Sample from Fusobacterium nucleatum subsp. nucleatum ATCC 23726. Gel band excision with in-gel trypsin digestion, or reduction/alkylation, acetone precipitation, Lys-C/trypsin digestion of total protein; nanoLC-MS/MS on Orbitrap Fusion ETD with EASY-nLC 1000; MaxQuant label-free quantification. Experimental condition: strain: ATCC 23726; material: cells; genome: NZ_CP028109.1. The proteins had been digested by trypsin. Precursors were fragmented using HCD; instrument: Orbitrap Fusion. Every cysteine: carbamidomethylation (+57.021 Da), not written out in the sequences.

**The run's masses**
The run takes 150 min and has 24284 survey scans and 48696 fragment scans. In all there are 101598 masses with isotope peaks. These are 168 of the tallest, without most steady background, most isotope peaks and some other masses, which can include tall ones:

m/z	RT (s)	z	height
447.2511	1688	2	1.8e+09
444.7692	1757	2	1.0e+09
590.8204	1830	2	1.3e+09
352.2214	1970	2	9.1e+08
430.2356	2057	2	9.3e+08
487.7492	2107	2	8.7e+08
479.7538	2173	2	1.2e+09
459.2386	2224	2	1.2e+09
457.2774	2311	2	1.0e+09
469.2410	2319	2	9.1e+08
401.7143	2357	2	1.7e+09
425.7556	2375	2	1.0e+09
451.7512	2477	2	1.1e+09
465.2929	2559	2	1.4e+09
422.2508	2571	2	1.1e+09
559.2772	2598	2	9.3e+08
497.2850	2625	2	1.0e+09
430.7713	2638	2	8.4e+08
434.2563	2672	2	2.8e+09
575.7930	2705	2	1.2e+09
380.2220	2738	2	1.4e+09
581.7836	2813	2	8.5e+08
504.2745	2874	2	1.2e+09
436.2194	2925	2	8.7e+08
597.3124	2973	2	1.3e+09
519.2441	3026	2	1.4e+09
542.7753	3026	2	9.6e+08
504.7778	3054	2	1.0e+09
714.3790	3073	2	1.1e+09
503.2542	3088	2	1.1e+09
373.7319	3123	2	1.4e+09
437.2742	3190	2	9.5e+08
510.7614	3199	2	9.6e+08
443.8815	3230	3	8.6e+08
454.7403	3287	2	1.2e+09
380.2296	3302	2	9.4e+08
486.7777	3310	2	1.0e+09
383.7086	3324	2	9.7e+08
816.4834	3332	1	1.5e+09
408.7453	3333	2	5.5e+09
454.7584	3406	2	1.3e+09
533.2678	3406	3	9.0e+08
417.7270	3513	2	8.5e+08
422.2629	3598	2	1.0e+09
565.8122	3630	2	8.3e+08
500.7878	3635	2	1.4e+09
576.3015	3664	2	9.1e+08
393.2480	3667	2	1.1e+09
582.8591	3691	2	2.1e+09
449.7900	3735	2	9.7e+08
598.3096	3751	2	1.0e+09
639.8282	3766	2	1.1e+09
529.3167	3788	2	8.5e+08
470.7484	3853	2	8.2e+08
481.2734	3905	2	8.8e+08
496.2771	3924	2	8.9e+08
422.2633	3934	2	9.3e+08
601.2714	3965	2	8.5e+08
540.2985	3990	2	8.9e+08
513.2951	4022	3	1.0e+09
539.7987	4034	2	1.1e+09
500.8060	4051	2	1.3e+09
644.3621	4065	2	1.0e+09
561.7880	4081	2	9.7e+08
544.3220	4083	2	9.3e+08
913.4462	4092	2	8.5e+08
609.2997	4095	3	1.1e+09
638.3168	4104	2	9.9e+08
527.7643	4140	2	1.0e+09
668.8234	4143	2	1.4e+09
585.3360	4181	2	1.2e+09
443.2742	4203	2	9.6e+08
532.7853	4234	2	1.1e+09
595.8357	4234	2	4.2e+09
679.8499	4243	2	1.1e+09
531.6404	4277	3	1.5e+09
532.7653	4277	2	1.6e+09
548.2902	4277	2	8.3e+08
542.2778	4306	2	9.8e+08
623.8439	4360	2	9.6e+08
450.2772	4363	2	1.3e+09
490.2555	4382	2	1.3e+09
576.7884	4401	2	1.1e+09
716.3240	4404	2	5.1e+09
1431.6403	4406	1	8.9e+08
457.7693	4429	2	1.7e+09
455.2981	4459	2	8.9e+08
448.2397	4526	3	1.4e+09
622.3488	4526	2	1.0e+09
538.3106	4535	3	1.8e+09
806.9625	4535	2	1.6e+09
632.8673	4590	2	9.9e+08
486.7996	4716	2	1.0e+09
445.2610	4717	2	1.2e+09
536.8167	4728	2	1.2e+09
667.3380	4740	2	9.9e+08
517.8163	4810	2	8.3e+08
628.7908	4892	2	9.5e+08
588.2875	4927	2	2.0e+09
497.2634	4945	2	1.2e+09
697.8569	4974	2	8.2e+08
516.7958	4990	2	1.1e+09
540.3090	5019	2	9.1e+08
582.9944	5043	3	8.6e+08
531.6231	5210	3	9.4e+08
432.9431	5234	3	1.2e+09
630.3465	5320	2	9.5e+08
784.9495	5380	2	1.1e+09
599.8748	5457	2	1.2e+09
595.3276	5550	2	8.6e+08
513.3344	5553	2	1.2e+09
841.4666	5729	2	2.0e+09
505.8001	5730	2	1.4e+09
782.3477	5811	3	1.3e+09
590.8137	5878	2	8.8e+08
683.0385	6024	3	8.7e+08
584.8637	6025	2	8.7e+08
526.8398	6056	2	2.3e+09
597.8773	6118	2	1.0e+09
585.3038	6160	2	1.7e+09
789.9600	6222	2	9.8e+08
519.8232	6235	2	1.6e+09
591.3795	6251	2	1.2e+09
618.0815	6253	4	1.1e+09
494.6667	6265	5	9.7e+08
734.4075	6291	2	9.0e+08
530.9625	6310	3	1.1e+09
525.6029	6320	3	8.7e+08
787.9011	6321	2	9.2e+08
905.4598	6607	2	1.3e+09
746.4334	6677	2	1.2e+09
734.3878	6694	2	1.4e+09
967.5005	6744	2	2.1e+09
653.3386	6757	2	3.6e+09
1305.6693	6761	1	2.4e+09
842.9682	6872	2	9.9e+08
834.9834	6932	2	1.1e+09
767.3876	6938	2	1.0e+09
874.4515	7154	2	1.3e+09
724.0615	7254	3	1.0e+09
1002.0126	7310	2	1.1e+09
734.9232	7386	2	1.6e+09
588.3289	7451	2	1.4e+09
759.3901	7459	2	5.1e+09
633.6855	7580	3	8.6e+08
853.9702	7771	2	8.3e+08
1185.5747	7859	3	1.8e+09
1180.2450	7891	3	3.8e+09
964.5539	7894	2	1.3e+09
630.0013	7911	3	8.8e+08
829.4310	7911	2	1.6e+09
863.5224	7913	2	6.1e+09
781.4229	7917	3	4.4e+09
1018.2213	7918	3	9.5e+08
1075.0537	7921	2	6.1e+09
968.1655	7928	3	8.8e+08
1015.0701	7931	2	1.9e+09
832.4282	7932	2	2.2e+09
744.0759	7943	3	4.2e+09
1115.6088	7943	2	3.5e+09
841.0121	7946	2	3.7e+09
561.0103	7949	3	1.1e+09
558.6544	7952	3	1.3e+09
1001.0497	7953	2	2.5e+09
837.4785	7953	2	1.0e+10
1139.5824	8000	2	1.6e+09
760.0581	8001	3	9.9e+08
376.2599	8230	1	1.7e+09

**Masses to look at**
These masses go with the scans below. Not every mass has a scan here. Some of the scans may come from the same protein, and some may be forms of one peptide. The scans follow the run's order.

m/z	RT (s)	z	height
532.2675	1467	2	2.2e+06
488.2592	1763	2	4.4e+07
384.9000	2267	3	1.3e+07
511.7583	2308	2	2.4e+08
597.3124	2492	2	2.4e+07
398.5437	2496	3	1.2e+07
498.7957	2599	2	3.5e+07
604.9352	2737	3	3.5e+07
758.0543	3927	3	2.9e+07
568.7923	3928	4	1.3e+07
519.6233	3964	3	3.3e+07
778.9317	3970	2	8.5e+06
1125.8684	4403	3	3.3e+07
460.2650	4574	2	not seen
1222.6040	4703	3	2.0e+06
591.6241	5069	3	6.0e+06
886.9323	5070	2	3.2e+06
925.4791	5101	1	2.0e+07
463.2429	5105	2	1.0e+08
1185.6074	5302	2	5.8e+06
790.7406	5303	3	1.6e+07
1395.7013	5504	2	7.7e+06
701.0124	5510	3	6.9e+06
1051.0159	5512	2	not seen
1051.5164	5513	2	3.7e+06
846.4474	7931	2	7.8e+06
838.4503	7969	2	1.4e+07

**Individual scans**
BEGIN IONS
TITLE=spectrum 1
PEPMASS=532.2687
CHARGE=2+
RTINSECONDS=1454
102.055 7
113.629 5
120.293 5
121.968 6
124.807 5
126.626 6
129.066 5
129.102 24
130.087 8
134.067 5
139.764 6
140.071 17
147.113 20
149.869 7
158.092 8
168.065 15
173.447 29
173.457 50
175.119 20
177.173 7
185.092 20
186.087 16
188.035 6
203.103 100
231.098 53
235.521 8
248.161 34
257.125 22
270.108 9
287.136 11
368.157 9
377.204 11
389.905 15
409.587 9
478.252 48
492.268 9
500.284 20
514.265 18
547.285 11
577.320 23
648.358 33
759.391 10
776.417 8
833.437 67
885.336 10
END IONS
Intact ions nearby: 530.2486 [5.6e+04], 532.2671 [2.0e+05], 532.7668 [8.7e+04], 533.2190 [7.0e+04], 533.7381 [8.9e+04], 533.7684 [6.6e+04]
What each peak is: y1 at 147.113; y2 at 248.161; y3 at 377.204; y4 at 478.252; y5 at 577.320; y6 at 648.358; y7 at 776.417; y8 at 833.437; b2 at 231.098; y1-H2O at 129.102; y1-NH3 at 130.087; y7-NH3 at 759.391; b3-H2O at 270.108; a2 at 203.103; int(GQ-CO) at 158.092; int(GQ) at 186.087; int(GQA) at 257.125; imm E at 102.055
Leading candidate: TEGQAVTETK
Confidence: confident, 99%

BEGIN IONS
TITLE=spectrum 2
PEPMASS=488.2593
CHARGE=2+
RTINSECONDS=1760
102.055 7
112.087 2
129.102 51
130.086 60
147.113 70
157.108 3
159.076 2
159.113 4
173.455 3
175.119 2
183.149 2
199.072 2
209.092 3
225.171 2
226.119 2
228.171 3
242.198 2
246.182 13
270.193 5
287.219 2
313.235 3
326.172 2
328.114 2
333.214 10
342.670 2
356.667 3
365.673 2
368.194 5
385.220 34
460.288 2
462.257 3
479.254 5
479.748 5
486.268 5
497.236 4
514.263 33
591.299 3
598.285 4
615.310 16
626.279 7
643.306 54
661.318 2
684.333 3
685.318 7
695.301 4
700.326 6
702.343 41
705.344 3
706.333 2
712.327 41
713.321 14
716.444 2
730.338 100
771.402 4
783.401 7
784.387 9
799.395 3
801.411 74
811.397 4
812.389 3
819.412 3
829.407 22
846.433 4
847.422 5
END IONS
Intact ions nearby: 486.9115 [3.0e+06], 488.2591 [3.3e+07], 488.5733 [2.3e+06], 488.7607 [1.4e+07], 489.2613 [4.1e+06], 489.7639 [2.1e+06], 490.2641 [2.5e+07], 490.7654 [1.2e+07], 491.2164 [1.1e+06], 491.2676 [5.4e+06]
What each peak is: y1 at 147.113; y2 at 246.182; y3 at 333.214; y4 at 462.257; y5 at 591.299; y6 at 706.333; y7 at 819.412; b2 at 270.193; b3 at 385.220; b4 at 514.263; b5 at 643.306; b6 at 730.338; b6^2+ at 365.673; b7 at 829.407; y1-H2O at 129.102; y1-NH3 at 130.086; y2-H2O at 228.171; b3-NH3 at 368.194; b4-NH3 at 497.236; b5-NH3 at 626.279; b6-H2O at 712.327; b6-H2O^2+ at 356.667; b7-H2O at 811.397; a2 at 242.198; a4 at 486.268; a5 at 615.310; a6 at 702.343; a7 at 801.411; precursor-H2O^2+ at 479.254; precursor-NH3^2+ at 479.748; imm E at 102.055; imm R-NH3 at 112.087
Leading candidate: RLDEESVK
Confidence: confident, 99%

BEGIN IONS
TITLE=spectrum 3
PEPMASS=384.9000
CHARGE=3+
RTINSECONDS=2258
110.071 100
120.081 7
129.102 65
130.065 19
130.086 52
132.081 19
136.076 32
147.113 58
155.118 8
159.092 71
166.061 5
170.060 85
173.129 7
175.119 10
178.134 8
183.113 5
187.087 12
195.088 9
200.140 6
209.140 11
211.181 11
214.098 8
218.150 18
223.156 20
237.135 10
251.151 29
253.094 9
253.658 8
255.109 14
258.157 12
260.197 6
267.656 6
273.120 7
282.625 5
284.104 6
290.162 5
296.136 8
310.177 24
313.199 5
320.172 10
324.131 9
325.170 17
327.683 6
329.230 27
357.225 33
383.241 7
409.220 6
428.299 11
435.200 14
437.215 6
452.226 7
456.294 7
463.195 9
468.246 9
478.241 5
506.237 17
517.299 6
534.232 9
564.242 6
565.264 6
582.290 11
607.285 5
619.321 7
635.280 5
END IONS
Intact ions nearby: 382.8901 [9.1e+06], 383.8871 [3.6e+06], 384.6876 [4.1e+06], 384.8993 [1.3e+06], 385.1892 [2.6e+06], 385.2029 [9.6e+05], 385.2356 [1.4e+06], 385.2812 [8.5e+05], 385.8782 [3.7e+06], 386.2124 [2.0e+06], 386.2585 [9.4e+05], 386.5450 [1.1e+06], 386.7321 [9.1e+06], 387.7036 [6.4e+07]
What each peak is: y1 at 147.113; y3 at 383.241; b2 at 258.157; b3 at 357.225; b4 at 456.294; y1-H2O at 129.102; y1-NH3 at 130.086; a3 at 329.230; a4 at 428.299; int(SNIH) at 452.226; imm H at 110.071
Leading candidate: RTVVSNIHVK
Confidence: probable, 95%

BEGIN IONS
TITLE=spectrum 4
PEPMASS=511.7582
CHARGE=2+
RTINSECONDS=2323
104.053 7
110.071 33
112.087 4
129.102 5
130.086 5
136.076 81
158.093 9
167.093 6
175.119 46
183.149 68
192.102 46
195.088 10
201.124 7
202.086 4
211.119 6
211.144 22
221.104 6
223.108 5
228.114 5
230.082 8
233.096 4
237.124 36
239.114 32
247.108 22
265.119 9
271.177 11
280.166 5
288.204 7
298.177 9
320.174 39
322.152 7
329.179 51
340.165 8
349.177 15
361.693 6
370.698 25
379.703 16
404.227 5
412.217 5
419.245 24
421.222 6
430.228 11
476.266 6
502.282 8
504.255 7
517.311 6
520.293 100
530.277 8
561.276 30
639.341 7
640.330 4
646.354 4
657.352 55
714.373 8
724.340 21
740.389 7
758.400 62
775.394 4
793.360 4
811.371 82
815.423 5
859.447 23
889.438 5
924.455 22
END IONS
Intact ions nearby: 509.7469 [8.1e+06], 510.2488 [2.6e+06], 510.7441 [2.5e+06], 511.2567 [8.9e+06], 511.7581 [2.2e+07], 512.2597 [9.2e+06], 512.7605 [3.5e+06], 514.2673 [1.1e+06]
What each peak is: y1 at 175.119; y2 at 288.204; y3 at 419.245; y4 at 520.293; y5 at 657.352; y5^2+ at 329.179; y6 at 758.400; y6^2+ at 379.703; y7 at 859.447; y7^2+ at 430.228; b2 at 265.119; y1-NH3 at 158.093; y2-NH3 at 271.177; y4-H2O at 502.282; y5-H2O at 639.341; y5-NH3 at 640.330; y5-H2O^2+ at 320.174; y6-H2O at 740.389; y6-H2O^2+ at 370.698; y7-H2O^2+ at 421.222; b2-H2O at 247.108; a2 at 237.124; int(TH-CO) at 211.119; int(TH-H2O) at 221.104; int(TM) at 233.096; int(TH) at 239.114; int(TTH-H2O) at 322.152; int(TTH) at 340.165; imm M at 104.053; imm H at 110.071; imm R-NH3 at 112.087; imm Y at 136.076
Leading candidate: YTTHTMLR
Confidence: confident, 99%

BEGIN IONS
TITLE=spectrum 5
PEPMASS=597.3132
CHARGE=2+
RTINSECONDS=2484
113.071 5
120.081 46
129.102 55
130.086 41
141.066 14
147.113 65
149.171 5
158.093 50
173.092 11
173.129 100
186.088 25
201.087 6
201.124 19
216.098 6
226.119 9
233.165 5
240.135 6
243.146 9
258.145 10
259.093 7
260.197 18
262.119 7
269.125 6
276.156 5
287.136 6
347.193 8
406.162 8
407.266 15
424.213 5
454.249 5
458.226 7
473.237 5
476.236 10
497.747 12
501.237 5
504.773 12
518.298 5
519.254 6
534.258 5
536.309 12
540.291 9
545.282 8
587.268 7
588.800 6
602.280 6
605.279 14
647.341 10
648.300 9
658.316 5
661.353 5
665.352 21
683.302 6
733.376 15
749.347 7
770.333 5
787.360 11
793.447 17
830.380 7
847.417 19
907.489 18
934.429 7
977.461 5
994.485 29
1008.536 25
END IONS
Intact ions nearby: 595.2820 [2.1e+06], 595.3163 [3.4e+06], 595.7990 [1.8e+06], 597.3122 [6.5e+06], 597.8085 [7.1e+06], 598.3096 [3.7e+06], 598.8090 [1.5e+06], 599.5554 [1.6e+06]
What each peak is: y1 at 147.113; y2 at 260.197; y3 at 407.266; y4 at 536.309; y5 at 665.352; y6 at 793.447; y7 at 907.489; y7^2+ at 454.249; y8 at 1008.536; y8^2+ at 504.773; y9^2+ at 540.291; b2 at 186.088; b3 at 287.136; b6 at 658.316; b7 at 787.360; b8 at 934.429; y1-H2O at 129.102; y1-NH3 at 130.086; y4-H2O at 518.298; y5-H2O at 647.341; b3-H2O at 269.125; b7-NH3 at 770.333; a2 at 158.093; precursor-NH3^2+ at 588.800; int(AT) at 173.092; int(TN) at 216.098; int(KE-H2O) at 240.135; int(NK) at 243.146; int(KE) at 258.145; int(EE) at 259.093; int(EEF) at 406.162; int(TNKE) at 473.237; int(KEEF) at 534.258; imm F at 120.081
Leading candidate: NATNKEEFLK
Confidence: confident, 99%

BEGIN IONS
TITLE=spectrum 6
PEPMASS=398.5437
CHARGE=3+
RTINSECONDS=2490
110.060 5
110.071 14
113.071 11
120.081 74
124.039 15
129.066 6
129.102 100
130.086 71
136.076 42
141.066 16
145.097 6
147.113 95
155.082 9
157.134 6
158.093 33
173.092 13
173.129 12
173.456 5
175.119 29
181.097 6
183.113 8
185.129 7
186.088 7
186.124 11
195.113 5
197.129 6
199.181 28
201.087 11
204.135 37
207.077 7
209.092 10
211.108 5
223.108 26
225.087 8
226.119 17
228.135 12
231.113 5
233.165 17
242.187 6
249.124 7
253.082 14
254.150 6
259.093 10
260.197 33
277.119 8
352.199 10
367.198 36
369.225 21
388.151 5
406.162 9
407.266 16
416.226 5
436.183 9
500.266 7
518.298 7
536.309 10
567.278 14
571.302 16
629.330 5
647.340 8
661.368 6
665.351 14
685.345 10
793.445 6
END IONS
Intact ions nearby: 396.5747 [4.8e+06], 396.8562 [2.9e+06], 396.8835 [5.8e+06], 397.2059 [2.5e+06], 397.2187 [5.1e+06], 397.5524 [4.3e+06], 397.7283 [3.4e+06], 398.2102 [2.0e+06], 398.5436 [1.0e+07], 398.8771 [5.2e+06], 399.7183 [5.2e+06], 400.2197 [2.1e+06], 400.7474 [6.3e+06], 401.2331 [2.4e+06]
The same neutral mass as scan 5, at another charge and at about the same time. The peaks in common include scan 5's b2, y1, y2, y3, y4, y5 and y6.
What each peak is: y1 at 147.113; y2 at 260.197; y3 at 407.266; y3^2+ at 204.135; y4 at 536.309; y5 at 665.351; y6 at 793.445; b2 at 186.088; y1-H2O at 129.102; y1-NH3 at 130.086; y2-H2O at 242.187; y4-H2O at 518.298; y5-H2O at 647.340; a2 at 158.093; int(EEF-H2O) at 388.151; int(EEF) at 406.162; imm F at 120.081
Leading candidate: NATNKEEFLK
Confidence: confident, 99%

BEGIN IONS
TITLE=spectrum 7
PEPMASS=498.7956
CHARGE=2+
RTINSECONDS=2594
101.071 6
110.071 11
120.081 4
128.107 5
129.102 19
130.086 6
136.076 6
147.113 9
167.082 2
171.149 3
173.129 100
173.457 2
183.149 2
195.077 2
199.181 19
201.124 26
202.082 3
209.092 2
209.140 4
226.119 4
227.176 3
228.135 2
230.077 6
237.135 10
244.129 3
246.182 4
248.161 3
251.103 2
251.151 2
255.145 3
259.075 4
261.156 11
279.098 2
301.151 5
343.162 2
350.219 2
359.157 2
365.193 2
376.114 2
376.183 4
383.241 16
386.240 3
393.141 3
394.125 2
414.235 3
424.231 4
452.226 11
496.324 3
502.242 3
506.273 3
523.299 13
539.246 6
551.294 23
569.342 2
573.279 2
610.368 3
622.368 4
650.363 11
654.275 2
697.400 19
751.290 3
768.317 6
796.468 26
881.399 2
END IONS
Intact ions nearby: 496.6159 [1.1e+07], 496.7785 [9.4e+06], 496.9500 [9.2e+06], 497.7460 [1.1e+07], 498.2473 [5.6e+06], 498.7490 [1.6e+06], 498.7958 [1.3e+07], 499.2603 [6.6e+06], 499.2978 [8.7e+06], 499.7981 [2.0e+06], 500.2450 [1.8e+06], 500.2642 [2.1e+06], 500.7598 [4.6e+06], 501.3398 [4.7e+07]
Against scan 3, the neutral mass is about 156.10 Da lighter. Shared peaks include that scan's y1 and y3. Shifted by that mass: that scan's b3 to 201.124 (b2 here).
What each peak is: y1 at 147.113; y2 at 246.182; y3 at 383.241; y4 at 496.324; y5 at 610.368; y6 at 697.400; y7 at 796.468; b2 at 201.124; y1-H2O at 129.102; y1-NH3 at 130.086; a2 at 173.129; int(SN) at 202.082; int(HV-CO) at 209.140; int(NI) at 228.135; int(HV) at 237.135; int(IH) at 251.151; int(VSN) at 301.151; int(IHV) at 350.219; int(NIH) at 365.193; int(VSNI) at 414.235; int(SNIH) at 452.226; imm H at 110.071
Leading candidate: TVVSNIHVK
Confidence: confident, 99%
Probably mixed in: LLNDYDNK/2 at m/z 497.75, with b2 at 227.176; y2 at 261.156; y3 at 376.183; y4 at 539.246; y5 at 654.275; y6 at 768.317; y7 at 881.399

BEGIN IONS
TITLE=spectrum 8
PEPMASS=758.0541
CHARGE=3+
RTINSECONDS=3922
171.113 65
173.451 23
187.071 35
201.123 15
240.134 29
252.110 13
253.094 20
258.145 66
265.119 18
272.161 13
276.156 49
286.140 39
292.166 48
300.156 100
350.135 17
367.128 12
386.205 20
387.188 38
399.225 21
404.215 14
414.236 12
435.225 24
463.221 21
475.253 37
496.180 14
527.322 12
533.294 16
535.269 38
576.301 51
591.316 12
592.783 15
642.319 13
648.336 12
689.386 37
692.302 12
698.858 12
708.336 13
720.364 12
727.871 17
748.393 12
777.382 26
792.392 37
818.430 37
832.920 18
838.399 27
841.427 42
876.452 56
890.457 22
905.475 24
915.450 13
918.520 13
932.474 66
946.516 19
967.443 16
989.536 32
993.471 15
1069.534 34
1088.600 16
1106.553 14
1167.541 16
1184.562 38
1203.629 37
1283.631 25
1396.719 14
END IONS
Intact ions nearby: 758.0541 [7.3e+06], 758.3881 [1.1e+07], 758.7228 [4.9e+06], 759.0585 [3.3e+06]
What each peak is: y2 at 276.156; y3 at 404.215; y4 at 475.253; y5 at 576.301; y6 at 689.386; y7 at 818.430; y8 at 932.474; y9 at 1069.534; y9^2+ at 535.269; y10 at 1184.562; y10^2+ at 592.783; y11 at 1283.631; y11^2+ at 642.319; y12 at 1396.719; y12^2+ at 698.858; y13^2+ at 748.393; y15^2+ at 841.427; y16^2+ at 905.475; y19^3+ at 720.364; b2 at 171.113; b3 at 300.156; b4 at 463.221; b5 at 591.316; b6 at 648.336; b7 at 777.382; b8 at 876.452; b9 at 989.536; b10 at 1088.600; b11 at 1203.629; b13^2+ at 727.871; b14^2+ at 792.392; y2-H2O at 258.145; y3-H2O at 386.205; y3-NH3 at 387.188; y8-NH3 at 915.450; y10-NH3 at 1167.541; y15-NH3^2+ at 832.920; b16-H2O^2+ at 890.457; a3 at 272.161; a4 at 435.225; int(GE) at 187.071; int(HN) at 252.110; int(DH) at 253.094; int(GEV) at 286.140; int(YK) at 292.166; int(GEY) at 350.135; int(GEVL) at 399.225; int(KGEV) at 414.236; int(DHNE) at 496.180
Leading candidate: LGEYKGEVLVDHNELTAQEK
Confidence: confident, 99%

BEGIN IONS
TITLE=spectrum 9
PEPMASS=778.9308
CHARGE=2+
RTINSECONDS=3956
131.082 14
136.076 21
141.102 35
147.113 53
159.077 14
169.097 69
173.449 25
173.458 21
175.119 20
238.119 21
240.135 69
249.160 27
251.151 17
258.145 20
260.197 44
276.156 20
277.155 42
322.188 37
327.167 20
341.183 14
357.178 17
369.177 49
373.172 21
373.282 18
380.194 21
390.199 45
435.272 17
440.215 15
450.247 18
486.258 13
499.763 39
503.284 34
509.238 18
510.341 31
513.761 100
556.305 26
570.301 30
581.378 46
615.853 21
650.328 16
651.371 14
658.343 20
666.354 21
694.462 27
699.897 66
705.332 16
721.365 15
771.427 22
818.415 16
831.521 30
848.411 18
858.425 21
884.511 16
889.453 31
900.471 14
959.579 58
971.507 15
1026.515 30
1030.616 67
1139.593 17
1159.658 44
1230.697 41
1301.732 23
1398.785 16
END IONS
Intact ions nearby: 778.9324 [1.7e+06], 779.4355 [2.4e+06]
What each peak is: y1 at 147.113; y2 at 260.197; y3 at 373.282; y4 at 510.341; y5 at 581.378; y6 at 694.462; y7 at 831.521; y9 at 959.579; y10 at 1030.616; y11 at 1159.658; y12 at 1230.697; y12^2+ at 615.853; y13 at 1301.732; y13^2+ at 651.371; y14 at 1398.785; y14^2+ at 699.897; b2 at 159.077; b4 at 327.167; b3-H2O at 238.119; b5-H2O at 380.194; b6-H2O at 509.238; a2 at 131.082; int(PAA) at 240.135; int(AHI) at 322.188; int(TPAA) at 341.183; int(PAAE) at 369.177; int(IAHI) at 435.272; int(PAAEA) at 440.215
Leading candidate: GTPAAEAGAHIAHIIK
Confidence: confident, 99%

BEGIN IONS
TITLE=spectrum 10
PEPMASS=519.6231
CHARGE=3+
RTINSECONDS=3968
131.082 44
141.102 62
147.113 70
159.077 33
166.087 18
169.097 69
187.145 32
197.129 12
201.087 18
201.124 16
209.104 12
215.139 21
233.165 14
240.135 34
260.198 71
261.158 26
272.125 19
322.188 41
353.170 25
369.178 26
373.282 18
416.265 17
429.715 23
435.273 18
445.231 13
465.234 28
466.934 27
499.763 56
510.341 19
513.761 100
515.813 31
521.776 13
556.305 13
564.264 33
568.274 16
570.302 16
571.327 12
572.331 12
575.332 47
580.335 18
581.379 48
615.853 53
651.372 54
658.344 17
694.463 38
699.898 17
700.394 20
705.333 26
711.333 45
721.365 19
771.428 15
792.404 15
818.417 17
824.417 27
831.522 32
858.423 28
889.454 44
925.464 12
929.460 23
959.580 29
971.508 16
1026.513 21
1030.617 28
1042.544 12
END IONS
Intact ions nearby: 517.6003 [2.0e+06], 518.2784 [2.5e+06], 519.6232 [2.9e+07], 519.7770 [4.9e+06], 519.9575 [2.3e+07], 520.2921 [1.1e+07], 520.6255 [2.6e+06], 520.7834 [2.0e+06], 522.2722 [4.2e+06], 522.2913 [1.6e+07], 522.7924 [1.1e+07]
Same neutral mass as scan 9, at another charge and at about the same time. The peaks in common include scan 9's y5, y6, y7, y9, y10, y12^2+, y13^2+ and y14^2+.
What each peak is: y1 at 147.113; y2 at 260.198; y3 at 373.282; y3^2+ at 187.145; y4 at 510.341; y5 at 581.379; y6 at 694.463; y7 at 831.522; y7^2+ at 416.265; y9 at 959.580; y10 at 1030.617; y10^2+ at 515.813; y11^2+ at 580.335; y12^2+ at 615.853; y13^2+ at 651.372; y14^2+ at 699.898; y14^3+ at 466.934; b2 at 159.077; y11-H2O^2+ at 571.327; a2 at 131.082; int(PAA) at 240.135; int(AAE) at 272.125; int(AHI) at 322.188; int(PAAE) at 369.178; int(IAHI) at 435.273; y14^2+ isotope at 700.394
Leading candidate: GTPAAEAGAHIAHIIK
Confidence: confident, 99%
Probably mixed in: LTIFSSENK/2 at m/z 519.78, with b2 at 215.139; y2 at 261.158; y5 at 564.264; y6 at 711.333; y7 at 824.417; y8 at 925.464

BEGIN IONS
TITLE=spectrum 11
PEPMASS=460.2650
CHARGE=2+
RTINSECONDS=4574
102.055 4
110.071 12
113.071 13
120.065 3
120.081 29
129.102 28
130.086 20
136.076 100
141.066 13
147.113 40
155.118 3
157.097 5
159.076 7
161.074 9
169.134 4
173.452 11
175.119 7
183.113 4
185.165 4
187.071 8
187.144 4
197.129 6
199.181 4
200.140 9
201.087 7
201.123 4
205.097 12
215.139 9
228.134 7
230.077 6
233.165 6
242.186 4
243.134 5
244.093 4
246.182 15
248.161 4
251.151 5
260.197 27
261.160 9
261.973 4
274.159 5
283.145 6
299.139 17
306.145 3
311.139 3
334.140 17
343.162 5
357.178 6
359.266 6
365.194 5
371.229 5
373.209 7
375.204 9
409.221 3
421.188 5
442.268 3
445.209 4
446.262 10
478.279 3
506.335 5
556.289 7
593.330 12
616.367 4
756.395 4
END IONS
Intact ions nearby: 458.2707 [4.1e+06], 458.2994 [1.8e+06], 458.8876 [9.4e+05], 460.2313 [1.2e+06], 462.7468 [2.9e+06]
What each peak is: y1 at 147.113; y2 at 246.182; y3 at 359.266; y4 at 506.335; b2 at 187.071; y1-H2O at 129.102; y1-NH3 at 130.086; b7-NH3 at 756.395; a2 at 159.076; int(N(+0.98)NL) at 343.162; int(NLF) at 375.204; imm F at 120.081
Leading candidate: AN(+0.98)NLFIVK
Confidence: probable, 90%

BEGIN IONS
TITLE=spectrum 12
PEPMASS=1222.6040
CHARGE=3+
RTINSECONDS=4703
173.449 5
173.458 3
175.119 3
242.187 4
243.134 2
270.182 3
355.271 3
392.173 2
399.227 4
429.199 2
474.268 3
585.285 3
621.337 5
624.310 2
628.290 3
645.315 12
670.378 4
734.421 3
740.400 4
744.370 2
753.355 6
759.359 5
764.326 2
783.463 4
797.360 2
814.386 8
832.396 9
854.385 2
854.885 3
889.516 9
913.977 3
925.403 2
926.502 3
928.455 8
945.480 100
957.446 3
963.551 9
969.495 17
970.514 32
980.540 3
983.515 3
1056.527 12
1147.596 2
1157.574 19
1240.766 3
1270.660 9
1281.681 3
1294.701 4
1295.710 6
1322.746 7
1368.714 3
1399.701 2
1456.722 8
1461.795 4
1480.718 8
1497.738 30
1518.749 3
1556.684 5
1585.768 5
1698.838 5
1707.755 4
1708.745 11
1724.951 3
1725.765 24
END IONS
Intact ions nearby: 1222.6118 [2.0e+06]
What each peak is: none
Leading candidate: unknown

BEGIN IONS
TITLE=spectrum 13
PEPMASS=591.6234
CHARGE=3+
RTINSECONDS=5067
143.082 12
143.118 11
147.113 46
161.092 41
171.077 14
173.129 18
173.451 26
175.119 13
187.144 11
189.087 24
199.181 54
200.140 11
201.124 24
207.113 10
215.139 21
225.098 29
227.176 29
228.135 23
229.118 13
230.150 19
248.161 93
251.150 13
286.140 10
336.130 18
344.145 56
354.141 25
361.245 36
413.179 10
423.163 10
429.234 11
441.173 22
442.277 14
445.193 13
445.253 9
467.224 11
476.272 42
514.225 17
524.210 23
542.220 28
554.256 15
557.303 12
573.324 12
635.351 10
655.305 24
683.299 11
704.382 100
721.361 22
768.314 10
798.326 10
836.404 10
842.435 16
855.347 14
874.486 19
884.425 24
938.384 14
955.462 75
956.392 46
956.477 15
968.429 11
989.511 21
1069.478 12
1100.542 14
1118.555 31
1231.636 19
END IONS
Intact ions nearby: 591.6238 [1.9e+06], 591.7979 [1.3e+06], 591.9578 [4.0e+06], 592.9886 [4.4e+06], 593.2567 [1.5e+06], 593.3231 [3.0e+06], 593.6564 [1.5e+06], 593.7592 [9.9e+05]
What each peak is: y1 at 147.113; y2 at 248.161; y3 at 361.245; y4 at 476.272; y6 at 704.382; y8 at 874.486; y9 at 989.511; y10 at 1118.555; y11 at 1231.636; y15^2+ at 836.404; b2 at 189.087; b5 at 542.220; b6 at 655.305; b9 at 956.392; b10 at 1069.478; y2-H2O at 230.150; y8-NH3^2+ at 429.234; y10-H2O at 1100.542; b2-H2O at 171.077; b5-H2O at 524.210; b9-H2O at 938.384; a2 at 161.092; a5 at 514.225; int(IT-CO) at 187.144; int(II-CO) at 199.181; int(ID-CO) at 201.124; int(IT) at 215.139; int(SH) at 225.098; int(II) at 227.176; int(ID) at 229.118; int(HI) at 251.150; int(DGI) at 286.140; int(ESH-H2O) at 336.130; int(IDD) at 344.145; int(ESH) at 354.141; int(SESH) at 441.173; int(DDIT) at 445.193; int(ESHI) at 467.224
Leading candidate: TSESHIEDGIIDDITK
Confidence: confident, 99%

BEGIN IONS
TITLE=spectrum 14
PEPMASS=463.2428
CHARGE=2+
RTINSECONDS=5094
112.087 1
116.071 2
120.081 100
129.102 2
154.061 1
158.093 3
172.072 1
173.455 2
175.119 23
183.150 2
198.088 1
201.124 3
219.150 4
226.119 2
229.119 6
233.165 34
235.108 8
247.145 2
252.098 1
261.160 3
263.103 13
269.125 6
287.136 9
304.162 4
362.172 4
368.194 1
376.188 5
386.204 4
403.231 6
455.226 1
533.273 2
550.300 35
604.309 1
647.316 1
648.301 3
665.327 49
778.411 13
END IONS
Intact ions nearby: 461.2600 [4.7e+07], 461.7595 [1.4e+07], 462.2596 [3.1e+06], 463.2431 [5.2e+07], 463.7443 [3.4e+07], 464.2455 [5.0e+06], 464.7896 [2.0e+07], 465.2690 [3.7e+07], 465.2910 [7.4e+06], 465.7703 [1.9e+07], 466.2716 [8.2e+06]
What each peak is: y1 at 175.119; y2 at 304.162; y3 at 403.231; y4 at 550.300; y5 at 665.327; y6 at 778.411; b2 at 261.160; b3 at 376.188; y1-NH3 at 158.093; y2-NH3 at 287.136; y3-NH3 at 386.204; y4-NH3 at 533.273; y5-H2O at 647.316; y5-NH3 at 648.301; b5-H2O at 604.309; a2 at 233.165; int(LD-CO) at 201.124; int(FV-CO) at 219.150; int(LD) at 229.119; int(DF-CO) at 235.108; int(FV) at 247.145; int(DF) at 263.103; int(DFV) at 362.172; imm R-NH3 at 112.087; imm F at 120.081
Leading candidate: FLDFVER
Confidence: confident, 99%

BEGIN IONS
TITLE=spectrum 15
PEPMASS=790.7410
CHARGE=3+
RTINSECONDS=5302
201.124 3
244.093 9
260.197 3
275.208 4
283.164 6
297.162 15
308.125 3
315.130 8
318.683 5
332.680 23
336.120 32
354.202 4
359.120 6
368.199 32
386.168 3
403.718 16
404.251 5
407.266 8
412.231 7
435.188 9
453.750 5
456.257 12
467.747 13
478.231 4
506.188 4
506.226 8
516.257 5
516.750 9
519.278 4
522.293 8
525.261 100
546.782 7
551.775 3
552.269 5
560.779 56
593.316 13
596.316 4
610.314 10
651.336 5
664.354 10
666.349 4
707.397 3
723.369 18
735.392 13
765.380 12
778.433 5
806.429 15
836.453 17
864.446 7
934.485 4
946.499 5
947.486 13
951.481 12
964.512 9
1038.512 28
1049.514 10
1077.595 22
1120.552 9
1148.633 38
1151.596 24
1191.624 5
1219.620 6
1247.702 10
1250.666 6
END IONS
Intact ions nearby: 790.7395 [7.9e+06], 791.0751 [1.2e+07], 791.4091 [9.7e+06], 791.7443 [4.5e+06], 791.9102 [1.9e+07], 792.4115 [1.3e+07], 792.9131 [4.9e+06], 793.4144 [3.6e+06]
What each peak is: y2 at 260.197; y3 at 407.266; y4 at 522.293; y5 at 651.336; y6 at 765.380; y7 at 864.446; y8 at 951.481; y9 at 1038.512; y10 at 1151.596; y11 at 1250.666; b4 at 456.257; b5 at 593.316; b5^2+ at 297.162; b6 at 664.354; b6^2+ at 332.680; b7 at 735.392; b7^2+ at 368.199; b8 at 806.429; b8^2+ at 403.718; b9 at 934.485; b9^2+ at 467.747; b10 at 1049.514; b10^2+ at 525.261; b11 at 1120.552; b11^2+ at 560.779; b12 at 1219.620; b12^2+ at 610.314; b10-H2O^2+ at 516.257; b10-NH3^2+ at 516.750; b11-H2O^2+ at 551.775; b11-NH3^2+ at 552.269; a7 at 707.397; a8 at 778.433; a12 at 1191.624; int(LS) at 201.124; int(QD) at 244.093; int(AQD) at 315.130; int(NED) at 359.120; int(AAQD) at 386.168; int(NEDF) at 506.188
Leading candidate: LRADHAAAQDAVLSSVNEDFLK
Confidence: confident, 99%

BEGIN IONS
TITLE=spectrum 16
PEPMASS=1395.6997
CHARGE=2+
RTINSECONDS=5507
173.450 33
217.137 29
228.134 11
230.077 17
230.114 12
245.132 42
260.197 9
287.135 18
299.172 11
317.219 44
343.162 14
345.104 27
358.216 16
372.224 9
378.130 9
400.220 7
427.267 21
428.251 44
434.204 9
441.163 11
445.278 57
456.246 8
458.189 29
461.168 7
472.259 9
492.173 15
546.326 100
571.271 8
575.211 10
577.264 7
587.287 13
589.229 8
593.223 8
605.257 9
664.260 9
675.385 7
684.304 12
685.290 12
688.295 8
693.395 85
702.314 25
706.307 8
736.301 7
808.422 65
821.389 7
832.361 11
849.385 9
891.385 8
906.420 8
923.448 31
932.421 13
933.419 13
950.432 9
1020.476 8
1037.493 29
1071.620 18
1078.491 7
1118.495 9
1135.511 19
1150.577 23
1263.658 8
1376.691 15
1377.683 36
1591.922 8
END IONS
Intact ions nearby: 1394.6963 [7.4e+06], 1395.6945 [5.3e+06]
What each peak is: none
Leading candidate: no peptide assigned

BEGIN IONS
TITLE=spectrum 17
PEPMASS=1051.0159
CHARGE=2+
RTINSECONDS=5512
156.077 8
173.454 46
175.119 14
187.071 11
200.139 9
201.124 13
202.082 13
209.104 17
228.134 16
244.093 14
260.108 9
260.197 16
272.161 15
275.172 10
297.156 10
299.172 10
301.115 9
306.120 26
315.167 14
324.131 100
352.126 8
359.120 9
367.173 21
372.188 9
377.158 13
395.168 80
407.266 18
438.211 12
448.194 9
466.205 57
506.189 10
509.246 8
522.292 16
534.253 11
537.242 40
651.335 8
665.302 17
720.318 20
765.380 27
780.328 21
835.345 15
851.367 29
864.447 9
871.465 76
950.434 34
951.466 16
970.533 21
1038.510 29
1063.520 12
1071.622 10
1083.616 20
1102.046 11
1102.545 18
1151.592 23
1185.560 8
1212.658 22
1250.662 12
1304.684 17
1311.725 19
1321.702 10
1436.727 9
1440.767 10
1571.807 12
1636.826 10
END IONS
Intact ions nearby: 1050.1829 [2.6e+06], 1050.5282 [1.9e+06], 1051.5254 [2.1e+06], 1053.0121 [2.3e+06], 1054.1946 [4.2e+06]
Compared with scan 15, the neutral mass is about 269.18 Da lighter. The peaks in common include that scan's y3, y4, y5, y6, y7, y9, y10 and y11. Shifted by that mass: that scan's b4 to 187.071 (b2 here), b5 to 324.131 (b3 here), b6 to 395.168 (b4 here), b7 to 466.205 (b5 here), b8 to 537.242 (b6 here).
What each peak is: y2 at 260.197; y3 at 407.266; y4 at 522.292; y5 at 651.335; y6 at 765.380; y7 at 864.447; y9 at 1038.510; y10 at 1151.592; y11 at 1250.662; y12 at 1321.702; y13 at 1436.727; b2 at 187.071; b3 at 324.131; b4 at 395.168; b5 at 466.205; b6 at 537.242; b7 at 665.302; b8 at 780.328; b9 at 851.367; b10 at 950.434; b11 at 1063.520; y12-NH3 at 1304.684; b3-H2O at 306.120; b4-H2O at 377.158; b5-H2O at 448.194; a4 at 367.173; a5 at 438.211; a6 at 509.246; int(LS) at 201.124; int(HA) at 209.104; int(QD) at 244.093; int(NED) at 359.120; int(NEDF) at 506.189
Leading candidate: ADHAAAQDAVLSSVNEDFLK
Confidence: confident, 99%

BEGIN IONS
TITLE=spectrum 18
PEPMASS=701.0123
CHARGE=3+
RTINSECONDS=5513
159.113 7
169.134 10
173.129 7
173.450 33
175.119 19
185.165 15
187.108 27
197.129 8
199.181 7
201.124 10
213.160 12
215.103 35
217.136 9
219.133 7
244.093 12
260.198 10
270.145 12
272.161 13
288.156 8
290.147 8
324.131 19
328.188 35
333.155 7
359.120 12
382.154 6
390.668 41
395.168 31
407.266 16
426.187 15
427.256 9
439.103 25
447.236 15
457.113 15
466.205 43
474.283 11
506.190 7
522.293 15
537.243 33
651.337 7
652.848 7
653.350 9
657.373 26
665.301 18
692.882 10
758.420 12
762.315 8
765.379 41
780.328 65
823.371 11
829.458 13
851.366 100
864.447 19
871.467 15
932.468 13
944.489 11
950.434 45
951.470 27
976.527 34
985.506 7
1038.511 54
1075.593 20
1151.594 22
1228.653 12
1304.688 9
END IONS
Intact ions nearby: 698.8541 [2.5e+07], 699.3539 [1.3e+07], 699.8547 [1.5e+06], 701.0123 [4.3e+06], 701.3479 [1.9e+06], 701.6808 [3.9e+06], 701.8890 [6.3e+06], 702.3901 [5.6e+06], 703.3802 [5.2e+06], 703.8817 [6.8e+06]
Same neutral mass as scan 17, at another charge and at about the same time. The peaks in common include scan 17's y2, y3, y4, y5, y6, y7, y9 and y10.
What each peak is: y2 at 260.198; y3 at 407.266; y4 at 522.293; y5 at 651.337; y6 at 765.379; y7 at 864.447; y9 at 1038.511; y10 at 1151.594; b3 at 324.131; b4 at 395.168; b5 at 466.205; b6 at 537.243; b7 at 665.301; b7^2+ at 333.155; b8 at 780.328; b8^2+ at 390.668; b9 at 851.366; b9^2+ at 426.187; b10 at 950.434; y12-NH3 at 1304.688; y12-NH3^2+ at 652.848; b8-H2O at 762.315; b8-NH3^2+ at 382.154; a9 at 823.371; int(SV-CO) at 159.113; int(LS-CO) at 173.129; int(VL-CO) at 185.165; int(SV) at 187.108; int(LS) at 201.124; int(VL) at 213.160; int(QD) at 244.093; int(LSS-H2O) at 270.145; int(LSS) at 288.156; int(NED) at 359.120; int(NEDF) at 506.190; y12-NH3^2+ isotope at 653.350
Leading candidate: ADHAAAQDAVLSSVNEDFLK
Confidence: confident, 99%

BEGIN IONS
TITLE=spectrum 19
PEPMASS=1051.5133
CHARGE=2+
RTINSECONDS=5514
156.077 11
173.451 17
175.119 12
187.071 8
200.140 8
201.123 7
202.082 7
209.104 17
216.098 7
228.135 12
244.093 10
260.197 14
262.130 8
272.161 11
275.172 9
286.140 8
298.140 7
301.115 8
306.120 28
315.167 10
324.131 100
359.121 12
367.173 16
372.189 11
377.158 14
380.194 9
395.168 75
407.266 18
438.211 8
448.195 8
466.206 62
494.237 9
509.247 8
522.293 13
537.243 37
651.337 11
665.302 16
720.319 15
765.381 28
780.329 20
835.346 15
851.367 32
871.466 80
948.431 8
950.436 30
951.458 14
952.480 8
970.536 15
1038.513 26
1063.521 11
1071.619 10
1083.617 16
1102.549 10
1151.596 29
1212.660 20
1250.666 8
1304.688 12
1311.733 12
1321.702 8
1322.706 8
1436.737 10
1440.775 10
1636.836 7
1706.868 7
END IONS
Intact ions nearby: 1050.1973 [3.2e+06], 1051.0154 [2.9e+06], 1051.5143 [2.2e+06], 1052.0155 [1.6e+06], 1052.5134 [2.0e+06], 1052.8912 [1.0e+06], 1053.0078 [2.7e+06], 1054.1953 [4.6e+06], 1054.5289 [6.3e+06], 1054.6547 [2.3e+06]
What each peak is: y2 at 260.197; y3 at 407.266; y4 at 522.293; y5 at 651.337; y6 at 765.381; y9 at 1038.513; y10 at 1151.596; y11 at 1250.666; y12 at 1321.702; y13 at 1436.737; y16 at 1706.868; b2 at 187.071; b3 at 324.131; b4 at 395.168; b5 at 466.206; b6 at 537.243; b7 at 665.302; b8 at 780.329; b9 at 851.367; b10 at 950.436; b11 at 1063.521; y12-NH3 at 1304.688; b3-H2O at 306.120; b4-H2O at 377.158; b5-H2O at 448.195; a4 at 367.173; a5 at 438.211; a6 at 509.247; int(LS) at 201.123; int(HA) at 209.104; int(QD-CO) at 216.098; int(QD) at 244.093; int(DAV) at 286.140; int(NED) at 359.121; y12 isotope at 1322.706
Leading candidate: ADHAAAQDAVLSSVNEDFLK selected as M+1
Confidence: probable, 90%

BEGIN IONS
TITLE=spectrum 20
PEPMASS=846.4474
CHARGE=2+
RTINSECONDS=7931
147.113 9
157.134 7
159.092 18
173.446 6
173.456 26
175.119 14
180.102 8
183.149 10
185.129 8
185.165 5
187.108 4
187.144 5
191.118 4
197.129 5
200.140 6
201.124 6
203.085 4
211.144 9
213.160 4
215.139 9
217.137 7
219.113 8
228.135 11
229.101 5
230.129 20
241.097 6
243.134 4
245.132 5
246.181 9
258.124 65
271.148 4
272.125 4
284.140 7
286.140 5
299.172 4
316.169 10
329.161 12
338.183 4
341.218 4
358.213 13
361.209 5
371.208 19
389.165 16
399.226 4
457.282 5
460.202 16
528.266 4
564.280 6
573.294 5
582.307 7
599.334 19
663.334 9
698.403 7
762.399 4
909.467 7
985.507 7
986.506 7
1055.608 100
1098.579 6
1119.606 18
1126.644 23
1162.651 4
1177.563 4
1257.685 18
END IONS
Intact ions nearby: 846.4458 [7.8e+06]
What each peak is: y1 at 175.119; y5 at 663.334; y6 at 762.399; y7 at 909.467; y9 at 1119.606; b2 at 258.124; b3 at 371.208; y5-CH4SO at 599.334; y6-CH4SO at 698.403; y9-CH4SO at 1055.608; y10-CH4SO at 1126.644; y11-CH4SO at 1257.685; a2 at 230.129; int(AIM) at 316.169; int(PIF) at 358.213; int(PIFV) at 457.282; imm W at 159.092
Leading candidate: WAIMAPIFVPM(+15.99)LMR
Confidence: possible, 60%
Alternatives: WAIMAPIFVPMLM(+15.99)R, possible, 40%
The peaks do not settle the modification site.

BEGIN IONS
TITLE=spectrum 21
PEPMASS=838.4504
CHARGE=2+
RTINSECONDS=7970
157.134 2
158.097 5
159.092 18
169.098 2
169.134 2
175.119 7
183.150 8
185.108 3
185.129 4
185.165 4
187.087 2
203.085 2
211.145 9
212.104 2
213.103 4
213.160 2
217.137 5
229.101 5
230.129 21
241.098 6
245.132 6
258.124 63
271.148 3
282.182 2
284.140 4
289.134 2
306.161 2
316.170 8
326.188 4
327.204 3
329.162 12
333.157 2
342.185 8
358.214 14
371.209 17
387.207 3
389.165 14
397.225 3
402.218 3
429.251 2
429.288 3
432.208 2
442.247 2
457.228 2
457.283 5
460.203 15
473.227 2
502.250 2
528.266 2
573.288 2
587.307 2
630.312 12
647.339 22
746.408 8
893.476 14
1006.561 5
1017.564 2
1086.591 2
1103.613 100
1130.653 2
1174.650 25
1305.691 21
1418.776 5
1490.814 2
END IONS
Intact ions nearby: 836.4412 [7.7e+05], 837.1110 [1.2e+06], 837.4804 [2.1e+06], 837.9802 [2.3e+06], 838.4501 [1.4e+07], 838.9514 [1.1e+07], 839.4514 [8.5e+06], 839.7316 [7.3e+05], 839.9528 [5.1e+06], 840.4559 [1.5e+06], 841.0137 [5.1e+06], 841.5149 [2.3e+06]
What each peak is: y1 at 175.119; y2 at 306.161; y5 at 647.339; y6 at 746.408; y7 at 893.476; y8 at 1006.561; y9 at 1103.613; y10 at 1174.650; y11 at 1305.691; y12 at 1418.776; b2 at 258.124; b3 at 371.209; b4 at 502.250; b5 at 573.288; y2-NH3 at 289.134; y3-NH3 at 402.218; y5-NH3 at 630.312; y9-NH3 at 1086.591; a2 at 230.129; int(AI-CO) at 157.134; int(AP) at 169.098; int(PI-CO) at 183.150; int(AI) at 185.129; int(MA) at 203.085; int(PI) at 211.145; int(IM-CO) at 217.137; int(PM) at 229.101; int(IM) at 245.132; int(API) at 282.182; int(AIM) at 316.170; int(PML) at 342.185; int(PIF) at 358.214; int(AIMA) at 387.207; int(APIF) at 429.251; int(PIFV) at 457.283; int(PMLM) at 473.227; imm W at 159.092
Leading candidate: WAIMAPIFVPMLMR
Confidence: confident, 99%

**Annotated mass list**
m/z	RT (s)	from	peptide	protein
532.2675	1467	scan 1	TEGQAVTETK	eutC
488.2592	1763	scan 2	RLDEESVK	eutC
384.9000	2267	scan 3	RTVVSNIHVK	eutC
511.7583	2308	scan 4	YTTHTMLR	eutC
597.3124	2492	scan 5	NATNKEEFLK	eutC
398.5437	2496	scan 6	NATNKEEFLK	eutC
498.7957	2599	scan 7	TVVSNIHVK	eutC
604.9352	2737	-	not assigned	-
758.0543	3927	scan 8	LGEYKGEVLVDHNELTAQEK	ydaH
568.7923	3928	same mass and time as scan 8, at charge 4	LGEYKGEVLVDHNELTAQEK	ydaH
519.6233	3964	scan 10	GTPAAEAGAHIAHIIK	eutC
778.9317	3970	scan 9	GTPAAEAGAHIAHIIK	eutC
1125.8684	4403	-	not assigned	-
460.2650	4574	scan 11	AN(+0.98)NLFIVK	eutC
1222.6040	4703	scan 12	not assigned	-
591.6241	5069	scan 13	TSESHIEDGIIDDITK	eutC
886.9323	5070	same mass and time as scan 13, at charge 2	TSESHIEDGIIDDITK	eutC
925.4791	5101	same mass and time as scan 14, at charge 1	FLDFVER	ydaH
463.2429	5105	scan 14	FLDFVER	ydaH
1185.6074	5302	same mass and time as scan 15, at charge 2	LRADHAAAQDAVLSSVNEDFLK	eutC
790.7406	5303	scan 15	LRADHAAAQDAVLSSVNEDFLK	eutC
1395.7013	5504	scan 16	not assigned	-
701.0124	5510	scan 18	ADHAAAQDAVLSSVNEDFLK	eutC
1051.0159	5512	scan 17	ADHAAAQDAVLSSVNEDFLK	eutC
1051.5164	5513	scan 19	ADHAAAQDAVLSSVNEDFLK selected as M+1	eutC
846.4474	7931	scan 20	WAIMAPIFVPM(+15.99)LMR (site uncertain)	ydaH
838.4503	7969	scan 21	WAIMAPIFVPMLMR	ydaH

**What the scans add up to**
- Scans 1, 2, 3, 4, 5, 6, 7, 9, 10, 11, 13, 15, 17, 18 and 19: 11 peptides of Ethanolamine ammonia-lyase small subunit (eutC, Q8RH35). These scans cover residues 24-33, 35-50, 61-70, 88-125, 143-150 and 256-281 of its 295 residues.
- Scans 8, 14, 20 and 21: 3 peptides of AbgT transporter family (ydaH, D5RD76). These scans cover residues 12-18, 245-264 and 411-424 of its 512 residues.